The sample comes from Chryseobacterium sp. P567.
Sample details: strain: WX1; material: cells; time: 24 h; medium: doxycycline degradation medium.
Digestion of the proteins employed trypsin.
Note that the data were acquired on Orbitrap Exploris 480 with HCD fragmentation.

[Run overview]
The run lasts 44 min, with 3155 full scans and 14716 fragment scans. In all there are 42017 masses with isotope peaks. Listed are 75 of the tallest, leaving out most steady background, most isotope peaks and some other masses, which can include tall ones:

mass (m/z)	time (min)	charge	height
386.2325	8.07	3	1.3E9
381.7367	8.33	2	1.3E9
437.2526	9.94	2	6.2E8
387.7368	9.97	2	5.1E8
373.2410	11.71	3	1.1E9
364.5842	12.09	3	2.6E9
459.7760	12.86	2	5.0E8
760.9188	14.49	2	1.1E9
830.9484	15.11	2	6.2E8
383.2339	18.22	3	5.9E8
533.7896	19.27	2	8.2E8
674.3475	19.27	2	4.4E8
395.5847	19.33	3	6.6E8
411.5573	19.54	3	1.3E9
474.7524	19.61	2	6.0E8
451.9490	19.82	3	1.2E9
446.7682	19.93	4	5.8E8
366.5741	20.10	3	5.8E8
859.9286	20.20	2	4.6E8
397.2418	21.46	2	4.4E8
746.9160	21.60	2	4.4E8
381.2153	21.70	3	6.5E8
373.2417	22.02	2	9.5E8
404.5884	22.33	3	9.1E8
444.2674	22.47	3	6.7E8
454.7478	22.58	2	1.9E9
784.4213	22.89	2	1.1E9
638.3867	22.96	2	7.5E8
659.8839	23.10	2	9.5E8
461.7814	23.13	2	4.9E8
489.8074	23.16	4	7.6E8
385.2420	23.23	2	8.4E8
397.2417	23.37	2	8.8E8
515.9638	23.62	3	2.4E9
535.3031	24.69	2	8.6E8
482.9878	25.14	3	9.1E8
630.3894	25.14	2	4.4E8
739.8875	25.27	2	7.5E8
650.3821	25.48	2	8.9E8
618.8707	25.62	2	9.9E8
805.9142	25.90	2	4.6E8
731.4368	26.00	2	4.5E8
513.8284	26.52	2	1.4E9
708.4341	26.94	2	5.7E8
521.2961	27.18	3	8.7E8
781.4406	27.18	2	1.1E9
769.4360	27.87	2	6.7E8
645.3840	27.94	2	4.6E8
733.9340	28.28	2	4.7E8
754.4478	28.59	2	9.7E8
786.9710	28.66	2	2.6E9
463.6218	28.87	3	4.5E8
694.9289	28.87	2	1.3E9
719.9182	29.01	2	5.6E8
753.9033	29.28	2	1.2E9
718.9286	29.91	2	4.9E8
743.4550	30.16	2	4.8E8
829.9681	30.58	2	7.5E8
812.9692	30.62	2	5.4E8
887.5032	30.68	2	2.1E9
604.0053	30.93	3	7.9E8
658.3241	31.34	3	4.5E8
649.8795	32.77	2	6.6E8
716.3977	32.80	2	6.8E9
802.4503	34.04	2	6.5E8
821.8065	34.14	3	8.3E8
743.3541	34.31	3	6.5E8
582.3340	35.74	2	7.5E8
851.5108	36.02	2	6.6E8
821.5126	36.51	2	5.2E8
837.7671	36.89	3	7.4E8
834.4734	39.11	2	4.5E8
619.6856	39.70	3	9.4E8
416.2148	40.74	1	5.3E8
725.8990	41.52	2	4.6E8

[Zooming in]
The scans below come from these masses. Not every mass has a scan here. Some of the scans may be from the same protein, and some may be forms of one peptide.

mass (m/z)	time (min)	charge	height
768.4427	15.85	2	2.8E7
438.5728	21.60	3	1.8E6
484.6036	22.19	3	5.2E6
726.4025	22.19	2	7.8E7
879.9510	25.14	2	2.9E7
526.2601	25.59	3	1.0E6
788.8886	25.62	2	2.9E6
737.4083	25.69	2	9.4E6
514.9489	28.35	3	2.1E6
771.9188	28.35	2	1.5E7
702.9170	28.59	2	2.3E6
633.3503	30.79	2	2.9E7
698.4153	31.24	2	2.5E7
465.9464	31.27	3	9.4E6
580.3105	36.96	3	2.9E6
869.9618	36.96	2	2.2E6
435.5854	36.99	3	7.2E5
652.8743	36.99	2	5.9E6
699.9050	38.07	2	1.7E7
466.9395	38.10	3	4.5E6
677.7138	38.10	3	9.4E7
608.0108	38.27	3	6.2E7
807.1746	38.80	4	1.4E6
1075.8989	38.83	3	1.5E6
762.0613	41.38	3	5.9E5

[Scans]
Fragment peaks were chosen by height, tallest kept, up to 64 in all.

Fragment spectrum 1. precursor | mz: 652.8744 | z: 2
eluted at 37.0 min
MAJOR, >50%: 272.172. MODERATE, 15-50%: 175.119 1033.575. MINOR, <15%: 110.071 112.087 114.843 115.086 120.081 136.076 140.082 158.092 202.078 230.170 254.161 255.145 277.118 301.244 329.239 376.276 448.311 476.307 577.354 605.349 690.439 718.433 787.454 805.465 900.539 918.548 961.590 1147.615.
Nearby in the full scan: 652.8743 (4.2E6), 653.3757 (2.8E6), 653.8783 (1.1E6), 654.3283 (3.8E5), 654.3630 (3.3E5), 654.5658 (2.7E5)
Ion assignments: 112.087 is imm(R-NH3), 120.081 is imm(F), 158.092 is y1-NH3, 175.119 is y1, 230.170 is whole tag, 254.161 is y2-H2O, 255.145 is y2-NH3, 272.172 is y2, 277.118 is int(FE), 301.244 is a1, 329.239 is b1, 448.311 is a2, 476.307 is b2, 577.354 is a3, 605.349 is b3, 690.439 is a4, 718.433 is b4, 787.454 is b5-H2O, 805.465 is b5, 900.539 is b6-H2O, 918.548 is b6, 1033.575 is b7
Peptide call: [TMT6plex]-VFELSIDPR [99%]
Protein: Efflux RND transporter permease subunit (EU348_02275, A0A411DI43, Chryseobacterium indologenes)

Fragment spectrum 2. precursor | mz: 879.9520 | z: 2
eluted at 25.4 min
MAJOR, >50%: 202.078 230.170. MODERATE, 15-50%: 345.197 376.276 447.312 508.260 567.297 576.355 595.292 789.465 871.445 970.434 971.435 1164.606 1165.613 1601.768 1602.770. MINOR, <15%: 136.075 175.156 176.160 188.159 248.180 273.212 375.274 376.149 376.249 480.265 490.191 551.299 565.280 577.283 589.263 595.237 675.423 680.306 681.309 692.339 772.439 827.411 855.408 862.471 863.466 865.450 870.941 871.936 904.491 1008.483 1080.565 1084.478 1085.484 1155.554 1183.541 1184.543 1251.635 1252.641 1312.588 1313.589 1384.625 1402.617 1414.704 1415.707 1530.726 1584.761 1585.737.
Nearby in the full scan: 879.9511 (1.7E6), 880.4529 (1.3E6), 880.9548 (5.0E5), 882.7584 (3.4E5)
Ion assignments: 136.075 is imm(Y), 230.170 is whole tag, 345.197 is b1, 376.149 is int(PYD), 376.276 is y1, 447.312 is y2, 480.265 is a2, 490.191 is int(PYDN), 508.260 is b2, 567.297 is a3, 576.355 is y3, 577.283 is b3-H2O, 589.263 is int(PYDNV), 595.292 is b3, 675.423 is y4, 692.339 is b4, 772.439 is y5-NH3, 789.465 is y5, 827.411 is a5, 855.408 is b5, 870.941 is prec-H2O²⁺, 871.445 is prec-NH3²⁺, 904.491 is y6, 970.434 is b6, 971.435 is b6+i, 1084.478 is b7, 1085.484 is b7+i, 1155.554 is a8, 1164.606 is y8, 1165.613 is y8+i, 1183.541 is b8, 1251.635 is y9, 1312.588 is b9, 1414.704 is y10
Peptide call: [TMT6plex]-DYSPYDNVEAK[TMT6plex] [99%]
Protein: Proline-specific endopeptidase (EU348_17750, A0A411DRD6, Chryseobacterium indologenes)

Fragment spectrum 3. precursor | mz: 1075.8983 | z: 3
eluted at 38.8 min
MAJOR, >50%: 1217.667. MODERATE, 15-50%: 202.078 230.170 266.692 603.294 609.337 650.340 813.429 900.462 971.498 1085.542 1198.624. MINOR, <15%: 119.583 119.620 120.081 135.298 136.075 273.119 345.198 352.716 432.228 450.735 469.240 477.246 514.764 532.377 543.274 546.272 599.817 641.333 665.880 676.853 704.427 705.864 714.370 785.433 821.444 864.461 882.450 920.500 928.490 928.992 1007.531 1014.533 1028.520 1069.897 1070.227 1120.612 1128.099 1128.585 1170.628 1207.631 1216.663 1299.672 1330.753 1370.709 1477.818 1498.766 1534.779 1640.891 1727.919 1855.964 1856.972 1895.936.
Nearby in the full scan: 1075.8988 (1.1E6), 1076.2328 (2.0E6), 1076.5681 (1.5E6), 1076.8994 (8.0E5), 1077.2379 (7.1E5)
Ion assignments: 120.081 is imm(F), 136.075 is imm(Y), 230.170 is whole tag, 266.692 is y2²⁺, 273.119 is int(SAGG), 345.198 is b1, 352.716 is y4²⁺, 432.228 is b2, 532.377 is y2, 546.272 is b3, 603.294 is b4, 609.337 is y9²⁺, 665.880 is y10²⁺, 704.427 is y4, 785.433 is a6, 813.429 is b6, 864.461 is y13²⁺, 882.450 is b7-H2O, 900.462 is b7, 920.500 is y6, 928.490 is y15²⁺, 928.992 is y15²⁺+i, 971.498 is b8, 1007.531 is y7, 1014.533 is y17²⁺, 1028.520 is b9, 1069.897 is prec-H2O³⁺, 1070.227 is prec-NH3³⁺, 1085.542 is b10, 1120.612 is y8, 1128.099 is y20²⁺, 1170.628 is a11, 1198.624 is b11, 1217.667 is y9, 1299.672 is b12, 1330.753 is y10, 1370.709 is b13, 1477.818 is y11, 1498.766 is b15, 1640.891 is y12, 1727.919 is y13, 1855.964 is y15, 1856.972 is y15+i, 1895.936 is b18
Peptide call: [TMT6plex]-DSNGPISAGGITAGASYFIPLSSEGDRK[TMT6plex] [99%]
Protein: Type IX secretion system membrane protein PorP/SprF (EU348_14020, A0A411DPK8, Chryseobacterium indologenes)

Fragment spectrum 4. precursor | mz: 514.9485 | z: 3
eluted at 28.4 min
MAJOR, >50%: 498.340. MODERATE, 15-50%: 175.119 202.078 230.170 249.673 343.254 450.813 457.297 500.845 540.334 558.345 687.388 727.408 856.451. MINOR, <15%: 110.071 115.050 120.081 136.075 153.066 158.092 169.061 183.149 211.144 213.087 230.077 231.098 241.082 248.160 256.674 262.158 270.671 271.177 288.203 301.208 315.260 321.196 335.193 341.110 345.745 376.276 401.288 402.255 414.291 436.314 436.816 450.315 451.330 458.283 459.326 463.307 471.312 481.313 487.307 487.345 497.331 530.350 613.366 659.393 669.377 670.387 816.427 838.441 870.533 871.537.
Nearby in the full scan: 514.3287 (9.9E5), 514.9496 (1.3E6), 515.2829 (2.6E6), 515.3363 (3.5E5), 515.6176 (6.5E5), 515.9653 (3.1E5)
Ion assignments: 115.050 is int(GG), 158.092 is y1-NH3, 175.119 is y1, 183.149 is int(PL-CO), 211.144 is int(PL), 213.087 is int(DP), 230.077 is int(GGD), 230.170 is whole tag, 231.098 is int(TE), 249.673 is y4²⁺, 271.177 is y2-NH3, 288.203 is y2, 315.260 is a1, 343.254 is b1, 401.288 is y3, 457.297 is b2, 481.313 is y4-NH3, 498.340 is y4, 530.350 is a3, 540.334 is b3-H2O, 558.345 is b3, 613.366 is y5, 659.393 is a4, 669.377 is b4-H2O, 670.387 is y6, 687.388 is b4, 727.408 is y7, 816.427 is b5, 838.441 is y8-H2O, 856.451 is y8
Peptide call: [TMT6plex]-INTEEGGDPLLR [99%]
Protein: Type IX secretion system membrane protein PorP/SprF (EU348_14020, A0A411DPK8, Chryseobacterium indologenes)

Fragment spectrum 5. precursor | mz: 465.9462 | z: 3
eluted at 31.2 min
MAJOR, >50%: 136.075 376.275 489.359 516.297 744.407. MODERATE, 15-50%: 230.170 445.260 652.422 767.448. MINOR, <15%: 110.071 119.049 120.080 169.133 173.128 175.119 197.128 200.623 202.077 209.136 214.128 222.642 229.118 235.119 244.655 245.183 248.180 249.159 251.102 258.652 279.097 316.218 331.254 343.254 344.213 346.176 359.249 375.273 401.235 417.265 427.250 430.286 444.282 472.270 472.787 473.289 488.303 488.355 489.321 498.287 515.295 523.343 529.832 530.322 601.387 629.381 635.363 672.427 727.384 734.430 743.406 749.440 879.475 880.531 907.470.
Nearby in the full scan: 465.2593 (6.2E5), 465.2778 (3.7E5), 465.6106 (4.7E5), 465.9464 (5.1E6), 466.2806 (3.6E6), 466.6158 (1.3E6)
Ion assignments: 136.075 is imm(Y), 229.118 is int(ID), 230.170 is whole tag, 245.183 is y2²⁺, 251.102 is int(DY-CO), 279.097 is int(DY), 316.218 is a1, 344.213 is b1, 359.249 is y1-NH3, 376.275 is y1, 417.265 is a2, 427.250 is b2-H2O, 445.260 is b2, 488.303 is a3, 489.359 is y2, 498.287 is b3-H2O, 516.297 is b3, 601.387 is a4, 629.381 is b4, 652.422 is y3, 727.384 is b5-NH3, 744.407 is b5, 749.440 is y4-H2O, 767.448 is y4, 879.475 is a6, 880.531 is y5, 907.470 is b6
Peptide call: [TMT6plex]-NTAIDYLK[TMT6plex] [99%]
Protein: RNA polymerase sigma factor (AOB46_00340, A0A0N0IYJ4, Chryseobacterium indologenes)

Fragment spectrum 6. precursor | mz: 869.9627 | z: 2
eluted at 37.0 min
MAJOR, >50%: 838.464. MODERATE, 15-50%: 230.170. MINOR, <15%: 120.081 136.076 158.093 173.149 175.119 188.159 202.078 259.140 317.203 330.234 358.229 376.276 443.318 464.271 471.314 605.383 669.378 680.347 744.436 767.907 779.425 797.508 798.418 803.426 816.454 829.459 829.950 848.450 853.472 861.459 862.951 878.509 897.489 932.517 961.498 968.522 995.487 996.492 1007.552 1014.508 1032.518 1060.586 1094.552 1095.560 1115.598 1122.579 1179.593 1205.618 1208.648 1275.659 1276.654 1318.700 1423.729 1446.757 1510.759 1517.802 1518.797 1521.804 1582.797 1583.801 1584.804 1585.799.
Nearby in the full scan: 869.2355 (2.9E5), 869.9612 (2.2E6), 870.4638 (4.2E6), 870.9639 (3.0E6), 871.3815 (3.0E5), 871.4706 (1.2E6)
Ion assignments: 120.081 is imm(F), 158.093 is y1-NH3, 175.119 is y1, 230.170 is whole tag, 317.203 is b1, 464.271 is b2, 680.347 is b4, 744.436 is y7, 995.487 is b7, 996.492 is b7+i, 1094.552 is b8, 1275.659 is y12, 1276.654 is y12+i
Peptide call: [TMT6plex]-SFSEVTDVLAQTGR [85%]
Protein: Efflux RND transporter permease subunit (EU348_02275, A0A411DI43, Chryseobacterium indologenes)

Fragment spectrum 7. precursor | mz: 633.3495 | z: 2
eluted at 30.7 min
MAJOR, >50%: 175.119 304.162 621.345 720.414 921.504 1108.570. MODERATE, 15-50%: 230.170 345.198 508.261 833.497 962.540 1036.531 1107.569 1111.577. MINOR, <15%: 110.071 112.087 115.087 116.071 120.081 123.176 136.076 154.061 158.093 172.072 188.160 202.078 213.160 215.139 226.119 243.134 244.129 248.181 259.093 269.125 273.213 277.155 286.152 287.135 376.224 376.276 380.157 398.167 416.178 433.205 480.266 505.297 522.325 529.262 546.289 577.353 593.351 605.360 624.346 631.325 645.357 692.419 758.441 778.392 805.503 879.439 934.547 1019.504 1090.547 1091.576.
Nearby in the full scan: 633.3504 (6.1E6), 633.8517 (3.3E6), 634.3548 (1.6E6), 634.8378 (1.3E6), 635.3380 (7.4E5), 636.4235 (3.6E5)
Ion assignments: 112.087 is imm(R-NH3), 136.076 is imm(Y), 158.093 is y1-NH3, 175.119 is y1, 213.160 is int(LV), 215.139 is int(LE-CO), 230.170 is whole tag, 243.134 is int(LE), 259.093 is int(EE), 277.155 is int(YL), 286.152 is y2-H2O, 287.135 is y2-NH3, 304.162 is y2, 345.198 is b1, 376.224 is int(YLV), 416.178 is y3-NH3, 433.205 is y3, 480.266 is a2, 508.261 is b2, 529.262 is y4-NH3, 546.289 is y4, 593.351 is a3, 621.345 is b3, 624.346 is prec-H2O²⁺, 645.357 is y5, 692.419 is a4, 720.414 is b4, 758.441 is y6, 805.503 is a5, 833.497 is b5, 921.504 is y7, 934.547 is a6, 962.540 is b6, 1091.576 is b7
Peptide call: [TMT6plex]-DYLVLEER [99%]
Protein: Proline-specific endopeptidase (EU348_17750, A0A411DRD6, Chryseobacterium indologenes)

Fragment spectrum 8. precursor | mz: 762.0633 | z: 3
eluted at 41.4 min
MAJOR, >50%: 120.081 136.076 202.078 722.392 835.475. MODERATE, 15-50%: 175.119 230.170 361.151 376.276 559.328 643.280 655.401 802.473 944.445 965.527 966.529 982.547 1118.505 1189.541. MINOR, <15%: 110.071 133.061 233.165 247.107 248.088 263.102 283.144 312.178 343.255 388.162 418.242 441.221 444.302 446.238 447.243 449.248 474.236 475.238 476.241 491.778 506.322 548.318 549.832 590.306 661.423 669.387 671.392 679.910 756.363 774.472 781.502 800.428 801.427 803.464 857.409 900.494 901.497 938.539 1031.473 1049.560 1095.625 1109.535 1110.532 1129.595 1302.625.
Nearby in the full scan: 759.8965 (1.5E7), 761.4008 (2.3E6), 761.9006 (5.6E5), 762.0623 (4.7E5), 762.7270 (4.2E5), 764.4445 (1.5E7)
Ion assignments: 110.071 is imm(H), 120.081 is imm(F), 136.076 is imm(Y), 175.119 is y1, 230.170 is whole tag, 312.178 is y2, 441.221 is y3, 559.328 is b3, 643.280 is y5, 722.392 is b4, 756.363 is y6, 835.475 is b5, 857.409 is y7, 944.445 is y8, 982.547 is b6, 1031.473 is y9, 1095.625 is b7, 1118.505 is y10, 1189.541 is y11, 1302.625 is y12
Peptide call: [TMT6plex]-SLEYIFIASSSTISDEHR [99%]
Protein: Proline-specific endopeptidase (EU348_17750, A0A411DRD6, Chryseobacterium indologenes)

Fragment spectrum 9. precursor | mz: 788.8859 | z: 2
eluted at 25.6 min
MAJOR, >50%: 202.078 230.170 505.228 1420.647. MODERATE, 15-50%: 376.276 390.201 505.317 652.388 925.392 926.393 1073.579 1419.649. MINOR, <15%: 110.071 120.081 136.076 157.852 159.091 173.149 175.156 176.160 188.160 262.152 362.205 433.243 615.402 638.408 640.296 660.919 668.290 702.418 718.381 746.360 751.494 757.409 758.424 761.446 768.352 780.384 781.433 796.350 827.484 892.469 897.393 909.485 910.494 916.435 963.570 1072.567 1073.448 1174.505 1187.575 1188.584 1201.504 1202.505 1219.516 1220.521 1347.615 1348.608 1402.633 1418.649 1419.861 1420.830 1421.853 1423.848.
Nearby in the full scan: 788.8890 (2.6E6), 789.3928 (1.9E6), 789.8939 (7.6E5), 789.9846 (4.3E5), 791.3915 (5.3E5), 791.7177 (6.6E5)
Ion assignments: 120.081 is imm(F), 136.076 is imm(Y), 230.170 is whole tag, 362.205 is a1, 376.276 is y1, 390.201 is b1, 505.228 is b2, 505.317 is y2, 640.296 is a3, 652.388 is y3, 668.290 is b3, 768.352 is a4, 780.384 is prec-NH3²⁺, 781.433 is y4, 796.350 is b4, 892.469 is y5-NH3, 897.393 is a5, 909.485 is y5, 925.392 is b5, 926.393 is b5+i, 1187.575 is y7, 1201.504 is b7
Peptide call: [TMT6plex]-C[Carbamidomethyl]DYQEFEK[TMT6plex] [99%]
Protein: DUF4919 domain-containing protein (EU348_01325, A0A411DHL5, Chryseobacterium indologenes)

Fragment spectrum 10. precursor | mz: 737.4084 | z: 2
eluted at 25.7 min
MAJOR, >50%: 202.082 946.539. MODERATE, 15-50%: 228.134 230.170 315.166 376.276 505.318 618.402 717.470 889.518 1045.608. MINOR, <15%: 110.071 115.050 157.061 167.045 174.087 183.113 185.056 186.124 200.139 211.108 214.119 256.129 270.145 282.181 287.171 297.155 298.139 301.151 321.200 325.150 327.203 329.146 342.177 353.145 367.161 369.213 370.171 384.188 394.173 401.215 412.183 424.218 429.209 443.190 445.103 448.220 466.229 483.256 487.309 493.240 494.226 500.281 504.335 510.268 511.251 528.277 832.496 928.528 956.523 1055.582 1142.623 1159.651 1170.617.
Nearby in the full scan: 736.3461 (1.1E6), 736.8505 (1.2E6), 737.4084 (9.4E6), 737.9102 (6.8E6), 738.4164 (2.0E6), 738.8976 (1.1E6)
Ion assignments: 115.050 is int(GG), 174.087 is a2, 185.056 is b2-NH3, 186.124 is int(NV-CO), 200.139 is int(NL-CO), 202.082 is b2, 214.119 is int(NV), 228.134 is int(NL), 230.170 is whole tag, 287.171 is a3, 297.155 is b3-H2O, 298.139 is b3-NH3, 315.166 is b3, 327.203 is int(LNV), 329.146 is int(VGGD), 342.177 is int(NLN), 376.276 is y1, 401.215 is a4, 412.183 is b4-NH3, 429.209 is b4, 487.309 is y2-H2O, 500.281 is a5, 505.318 is y2, 510.268 is b5-H2O, 511.251 is b5-NH3, 528.277 is b5, 618.402 is y3, 717.470 is y4, 832.496 is y5, 889.518 is y6, 928.528 is y7-H2O, 946.539 is y7, 1045.608 is y8, 1142.623 is y9-NH3, 1159.651 is y9
Peptide call: SNLNVGGDVIEK[TMT6plex] [99%]
Protein: Efflux RND transporter permease subunit (EU348_02275, A0A411DI43, Chryseobacterium indologenes)

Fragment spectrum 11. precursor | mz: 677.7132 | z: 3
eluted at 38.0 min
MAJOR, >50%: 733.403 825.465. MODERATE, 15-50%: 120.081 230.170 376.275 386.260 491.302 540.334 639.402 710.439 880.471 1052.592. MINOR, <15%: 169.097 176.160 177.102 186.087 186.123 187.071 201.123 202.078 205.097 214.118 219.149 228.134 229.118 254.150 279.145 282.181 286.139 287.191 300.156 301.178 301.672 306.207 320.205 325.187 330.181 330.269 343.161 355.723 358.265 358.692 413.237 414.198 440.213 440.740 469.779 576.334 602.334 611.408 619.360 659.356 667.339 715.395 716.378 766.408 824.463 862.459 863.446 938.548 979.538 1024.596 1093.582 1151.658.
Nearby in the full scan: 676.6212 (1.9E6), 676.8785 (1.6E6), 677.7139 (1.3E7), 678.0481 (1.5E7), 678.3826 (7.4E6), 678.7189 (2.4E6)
Ion assignments: 120.081 is imm(F), 177.102 is int(FG-CO), 186.087 is int(GQ), 186.123 is int(NV-CO), 187.071 is int(AD), 201.123 is int(DI-CO), 205.097 is int(FG), 214.118 is int(NV), 228.134 is int(IN), 229.118 is int(DI), 230.170 is whole tag, 254.150 is int(VPG), 286.139 is int(VAD), 287.191 is b1, 300.156 is int(ADI), 301.178 is y3-H2O²⁺, 301.672 is y3-NH3²⁺, 325.187 is int(PGVA), 330.181 is y4-NH3²⁺, 343.161 is int(DIN), 358.265 is a2, 358.692 is y5-NH3²⁺, 376.275 is y1, 386.260 is b2, 414.198 is int(ADIN), 440.213 is int(PGVAD), 440.740 is y6²⁺, 491.302 is y2, 540.334 is b4, 602.334 is y3-NH3, 611.408 is a5, 619.360 is y3, 639.402 is b5, 659.356 is y4-NH3, 710.439 is b6, 715.395 is y5-H2O, 716.378 is y5-NH3, 733.403 is y5, 766.408 is y13-NH3²⁺, 825.465 is b7, 862.459 is y6-H2O, 863.446 is y6-NH3, 880.471 is y6, 938.548 is b8, 979.538 is y7, 1024.596 is a9, 1052.592 is b9, 1093.582 is y8, 1151.658 is b10
Peptide call: [TMT6plex]-GVPGVADINVFGGQDK[TMT6plex] [99%]
Protein: Efflux RND transporter permease subunit (EU348_02275, A0A411DI43, Chryseobacterium indologenes)

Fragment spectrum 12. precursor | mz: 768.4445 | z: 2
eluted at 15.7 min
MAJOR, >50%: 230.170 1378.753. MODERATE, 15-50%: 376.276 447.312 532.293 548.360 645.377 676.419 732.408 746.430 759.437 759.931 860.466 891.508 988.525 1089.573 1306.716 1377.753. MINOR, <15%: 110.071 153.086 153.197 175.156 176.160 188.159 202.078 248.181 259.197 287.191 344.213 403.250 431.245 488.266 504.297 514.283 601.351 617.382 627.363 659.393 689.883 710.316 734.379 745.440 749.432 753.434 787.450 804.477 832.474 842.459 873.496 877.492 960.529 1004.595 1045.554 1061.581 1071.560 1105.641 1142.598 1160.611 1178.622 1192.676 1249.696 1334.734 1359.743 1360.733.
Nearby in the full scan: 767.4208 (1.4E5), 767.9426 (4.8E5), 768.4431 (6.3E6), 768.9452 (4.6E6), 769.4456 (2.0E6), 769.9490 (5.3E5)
Ion assignments: 230.170 is whole tag, 259.197 is a1, 287.191 is b1, 344.213 is b2, 376.276 is y1, 403.250 is a3, 431.245 is b3, 447.312 is y2, 504.297 is a4, 514.283 is b4-H2O, 532.293 is b4, 548.360 is y3, 617.382 is a5, 627.363 is b5-H2O, 645.377 is b5, 659.393 is y4-NH3, 676.419 is y4, 732.408 is b6, 759.437 is prec-H2O²⁺, 759.931 is prec-NH3²⁺, 787.450 is y5-NH3, 804.477 is y5, 832.474 is a7, 842.459 is b7-H2O, 860.466 is b7, 873.496 is y6-H2O, 891.508 is y6, 960.529 is a8, 988.525 is b8, 1004.595 is y7, 1061.581 is a9, 1071.560 is b9-H2O, 1089.573 is b9, 1105.641 is y8, 1142.598 is b10-H2O, 1160.611 is b10, 1192.676 is y9, 1249.696 is y10
Peptide call: [TMT6plex]-GGSTISQQTAK[TMT6plex] [99%]
Protein: Biosynthetic peptidoglycan transglycosylase (mtgA, A0A3G5Z2B9, Chryseobacterium indologenes)

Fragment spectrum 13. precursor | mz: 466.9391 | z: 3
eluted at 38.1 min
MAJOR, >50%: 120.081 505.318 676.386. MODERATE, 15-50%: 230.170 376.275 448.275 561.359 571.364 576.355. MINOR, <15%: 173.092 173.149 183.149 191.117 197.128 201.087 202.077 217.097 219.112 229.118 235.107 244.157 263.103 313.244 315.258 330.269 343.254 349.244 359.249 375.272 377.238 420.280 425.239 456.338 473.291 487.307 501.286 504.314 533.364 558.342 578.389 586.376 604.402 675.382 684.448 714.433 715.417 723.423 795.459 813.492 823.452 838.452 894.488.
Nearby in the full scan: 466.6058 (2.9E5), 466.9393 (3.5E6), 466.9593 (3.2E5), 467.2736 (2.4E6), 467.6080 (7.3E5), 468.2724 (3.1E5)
Ion assignments: 120.081 is imm(F), 173.092 is int(AE-CO), 191.117 is int(FA-CO), 201.087 is int(AE), 219.112 is int(FA), 229.118 is int(ID), 230.170 is whole tag, 235.107 is int(DF-CO), 244.157 is y2-H2O²⁺, 263.103 is int(DF), 349.244 is a1, 359.249 is y1-NH3, 376.275 is y1, 377.238 is b1, 420.280 is a2, 448.275 is b2, 487.307 is y2-H2O, 505.318 is y2, 533.364 is a3, 558.342 is y3-H2O, 561.359 is b3, 576.355 is y3, 676.386 is b4, 723.423 is y4, 795.459 is a5, 823.452 is b5, 838.452 is y5, 894.488 is b6
Peptide call: [TMT6plex]-FAIDFAEK[TMT6plex] [99%]
Protein: Sigma-54-dependent Fis family transcriptional regulator (EU348_13635, A0A411DP93, Chryseobacterium indologenes)

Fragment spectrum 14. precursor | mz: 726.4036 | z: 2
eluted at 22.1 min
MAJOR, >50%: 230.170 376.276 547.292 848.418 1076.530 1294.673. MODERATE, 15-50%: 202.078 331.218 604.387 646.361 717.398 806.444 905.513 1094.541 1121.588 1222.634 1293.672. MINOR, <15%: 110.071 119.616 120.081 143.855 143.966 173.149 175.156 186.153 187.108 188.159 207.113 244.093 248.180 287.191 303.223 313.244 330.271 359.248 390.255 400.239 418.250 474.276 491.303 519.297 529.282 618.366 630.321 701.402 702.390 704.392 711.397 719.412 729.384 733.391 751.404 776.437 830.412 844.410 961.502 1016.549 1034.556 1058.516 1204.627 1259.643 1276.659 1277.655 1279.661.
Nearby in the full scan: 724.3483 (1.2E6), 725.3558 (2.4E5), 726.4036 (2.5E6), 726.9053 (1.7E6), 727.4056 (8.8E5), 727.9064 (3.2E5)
Ion assignments: 187.108 is int(VS), 230.170 is whole tag, 303.223 is a1, 331.218 is b1, 359.248 is y1-NH3, 376.276 is y1, 390.255 is a2, 400.239 is b2-H2O, 418.250 is b2, 474.276 is y2-NH3, 491.303 is y2, 519.297 is a3, 529.282 is b3-H2O, 547.292 is b3, 604.387 is y3, 618.366 is a4, 646.361 is b4, 701.402 is y4-H2O, 702.390 is y4-NH3, 717.398 is prec-H2O²⁺, 719.412 is y4, 733.391 is b5, 806.444 is y5, 830.412 is b6-H2O, 848.418 is b6, 905.513 is y6, 961.502 is b7, 1016.549 is y7-H2O, 1034.556 is y7, 1058.516 is b8-H2O, 1076.530 is b8, 1121.588 is y8
Peptide call: [TMT6plex]-TSEVSDLDK[TMT6plex] [99%]
Protein: Uncharacterized protein (EU348_12465, A0A411DNK6, Chryseobacterium indologenes)

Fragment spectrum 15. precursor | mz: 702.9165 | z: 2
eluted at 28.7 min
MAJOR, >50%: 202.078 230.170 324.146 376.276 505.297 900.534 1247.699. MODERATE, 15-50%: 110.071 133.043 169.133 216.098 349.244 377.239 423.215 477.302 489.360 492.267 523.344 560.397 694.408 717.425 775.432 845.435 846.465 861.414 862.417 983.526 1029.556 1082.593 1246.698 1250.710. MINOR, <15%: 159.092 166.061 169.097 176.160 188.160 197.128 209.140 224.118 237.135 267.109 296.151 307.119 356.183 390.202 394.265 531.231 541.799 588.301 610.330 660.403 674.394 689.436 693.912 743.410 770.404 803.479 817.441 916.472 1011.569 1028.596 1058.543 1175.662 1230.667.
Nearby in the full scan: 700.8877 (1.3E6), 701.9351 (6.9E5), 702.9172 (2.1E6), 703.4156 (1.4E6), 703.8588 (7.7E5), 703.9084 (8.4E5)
Ion assignments: 230.170 is whole tag, 349.244 is a1, 376.276 is y1, 377.239 is b1, 477.302 is a2, 489.360 is y2, 505.297 is b2, 560.397 is y3, 689.436 is y4, 693.912 is prec-H2O²⁺, 694.408 is prec-NH3²⁺, 803.479 is y5, 817.441 is a5, 845.435 is b5, 900.534 is y6, 916.472 is b6, 1011.569 is y7-NH3, 1028.596 is y7, 1029.556 is b7
Peptide call: [TMT6plex]-FQPNEALK[TMT6plex] [99%]
Protein: Epoxyqueuosine reductase (queG, A0A411DU70, Chryseobacterium indologenes)

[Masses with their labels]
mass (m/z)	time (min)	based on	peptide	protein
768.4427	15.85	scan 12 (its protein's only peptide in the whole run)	[TMT6plex]-GGSTISQQTAK[TMT6plex]	mtgA (rests on one peptide)
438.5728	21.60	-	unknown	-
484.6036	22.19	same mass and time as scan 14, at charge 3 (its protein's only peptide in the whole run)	[TMT6plex]-TSEVSDLDK[TMT6plex]	Uncharacterized protein (A0A411DNK6) (rests on one peptide)
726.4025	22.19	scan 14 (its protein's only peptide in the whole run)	[TMT6plex]-TSEVSDLDK[TMT6plex]	Uncharacterized protein (A0A411DNK6) (rests on one peptide)
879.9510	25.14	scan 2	[TMT6plex]-DYSPYDNVEAK[TMT6plex]	Proline-specific endopeptidase (A0A411DRD6)
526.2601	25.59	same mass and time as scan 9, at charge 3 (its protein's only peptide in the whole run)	[TMT6plex]-C[Carbamidomethyl]DYQEFEK[TMT6plex]	DUF4919 domain-containing protein (A0A411DHL5) (rests on one peptide)
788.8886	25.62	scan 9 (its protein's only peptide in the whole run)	[TMT6plex]-C[Carbamidomethyl]DYQEFEK[TMT6plex]	DUF4919 domain-containing protein (A0A411DHL5) (rests on one peptide)
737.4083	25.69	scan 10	SNLNVGGDVIEK[TMT6plex]	Efflux RND transporter permease subunit (A0A411DI43)
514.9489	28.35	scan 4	[TMT6plex]-INTEEGGDPLLR	Type IX secretion system membrane protein PorP/SprF (A0A411DPK8)
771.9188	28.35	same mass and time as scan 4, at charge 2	[TMT6plex]-INTEEGGDPLLR	Type IX secretion system membrane protein PorP/SprF (A0A411DPK8)
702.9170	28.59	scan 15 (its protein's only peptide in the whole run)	[TMT6plex]-FQPNEALK[TMT6plex]	queG (rests on one peptide)
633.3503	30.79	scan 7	[TMT6plex]-DYLVLEER	Proline-specific endopeptidase (A0A411DRD6)
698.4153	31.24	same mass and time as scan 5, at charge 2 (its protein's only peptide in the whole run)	[TMT6plex]-NTAIDYLK[TMT6plex]	RNA polymerase sigma factor (A0A0N0IYJ4) (rests on one peptide)
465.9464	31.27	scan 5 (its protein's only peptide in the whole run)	[TMT6plex]-NTAIDYLK[TMT6plex]	RNA polymerase sigma factor (A0A0N0IYJ4) (rests on one peptide)
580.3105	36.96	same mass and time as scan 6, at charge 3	[TMT6plex]-SFSEVTDVLAQTGR	Efflux RND transporter permease subunit (A0A411DI43)
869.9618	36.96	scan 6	[TMT6plex]-SFSEVTDVLAQTGR	Efflux RND transporter permease subunit (A0A411DI43)
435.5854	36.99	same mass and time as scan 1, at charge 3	[TMT6plex]-VFELSIDPR	Efflux RND transporter permease subunit (A0A411DI43)
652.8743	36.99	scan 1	[TMT6plex]-VFELSIDPR	Efflux RND transporter permease subunit (A0A411DI43)
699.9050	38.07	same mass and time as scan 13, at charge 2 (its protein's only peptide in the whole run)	[TMT6plex]-FAIDFAEK[TMT6plex]	Sigma-54-dependent Fis family transcriptional regulator (A0A411DP93) (rests on one peptide)
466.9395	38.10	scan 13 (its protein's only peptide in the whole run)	[TMT6plex]-FAIDFAEK[TMT6plex]	Sigma-54-dependent Fis family transcriptional regulator (A0A411DP93) (rests on one peptide)
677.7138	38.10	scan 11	[TMT6plex]-GVPGVADINVFGGQDK[TMT6plex]	Efflux RND transporter permease subunit (A0A411DI43)
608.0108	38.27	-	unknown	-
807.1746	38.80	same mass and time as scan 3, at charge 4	[TMT6plex]-DSNGPISAGGITAGASYFIPLSSEGDRK[TMT6plex]	Type IX secretion system membrane protein PorP/SprF (A0A411DPK8)
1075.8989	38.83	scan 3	[TMT6plex]-DSNGPISAGGITAGASYFIPLSSEGDRK[TMT6plex]	Type IX secretion system membrane protein PorP/SprF (A0A411DPK8)
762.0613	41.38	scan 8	[TMT6plex]-SLEYIFIASSSTISDEHR	Proline-specific endopeptidase (A0A411DRD6)

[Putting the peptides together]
- Scans 1, 6, 10 and 11: 4 peptides of Efflux RND transporter permease subunit (EU348_02275, A0A411DI43, Chryseobacterium indologenes). These scans cover residues 169-193, 212-223 and 594-607 of its 1032 residues.
- Scans 2, 7 and 8: 3 peptides of Proline-specific endopeptidase (EU348_17750, A0A411DRD6, Chryseobacterium indologenes). These scans cover residues 229-246, 325-332 and 596-606 of its 680 residues.
- Scans 3 and 4: 2 peptides of Type IX secretion system membrane protein PorP/SprF (EU348_14020, A0A411DPK8, Chryseobacterium indologenes). These scans cover residues 89-116 and 137-148 of its 316 residues.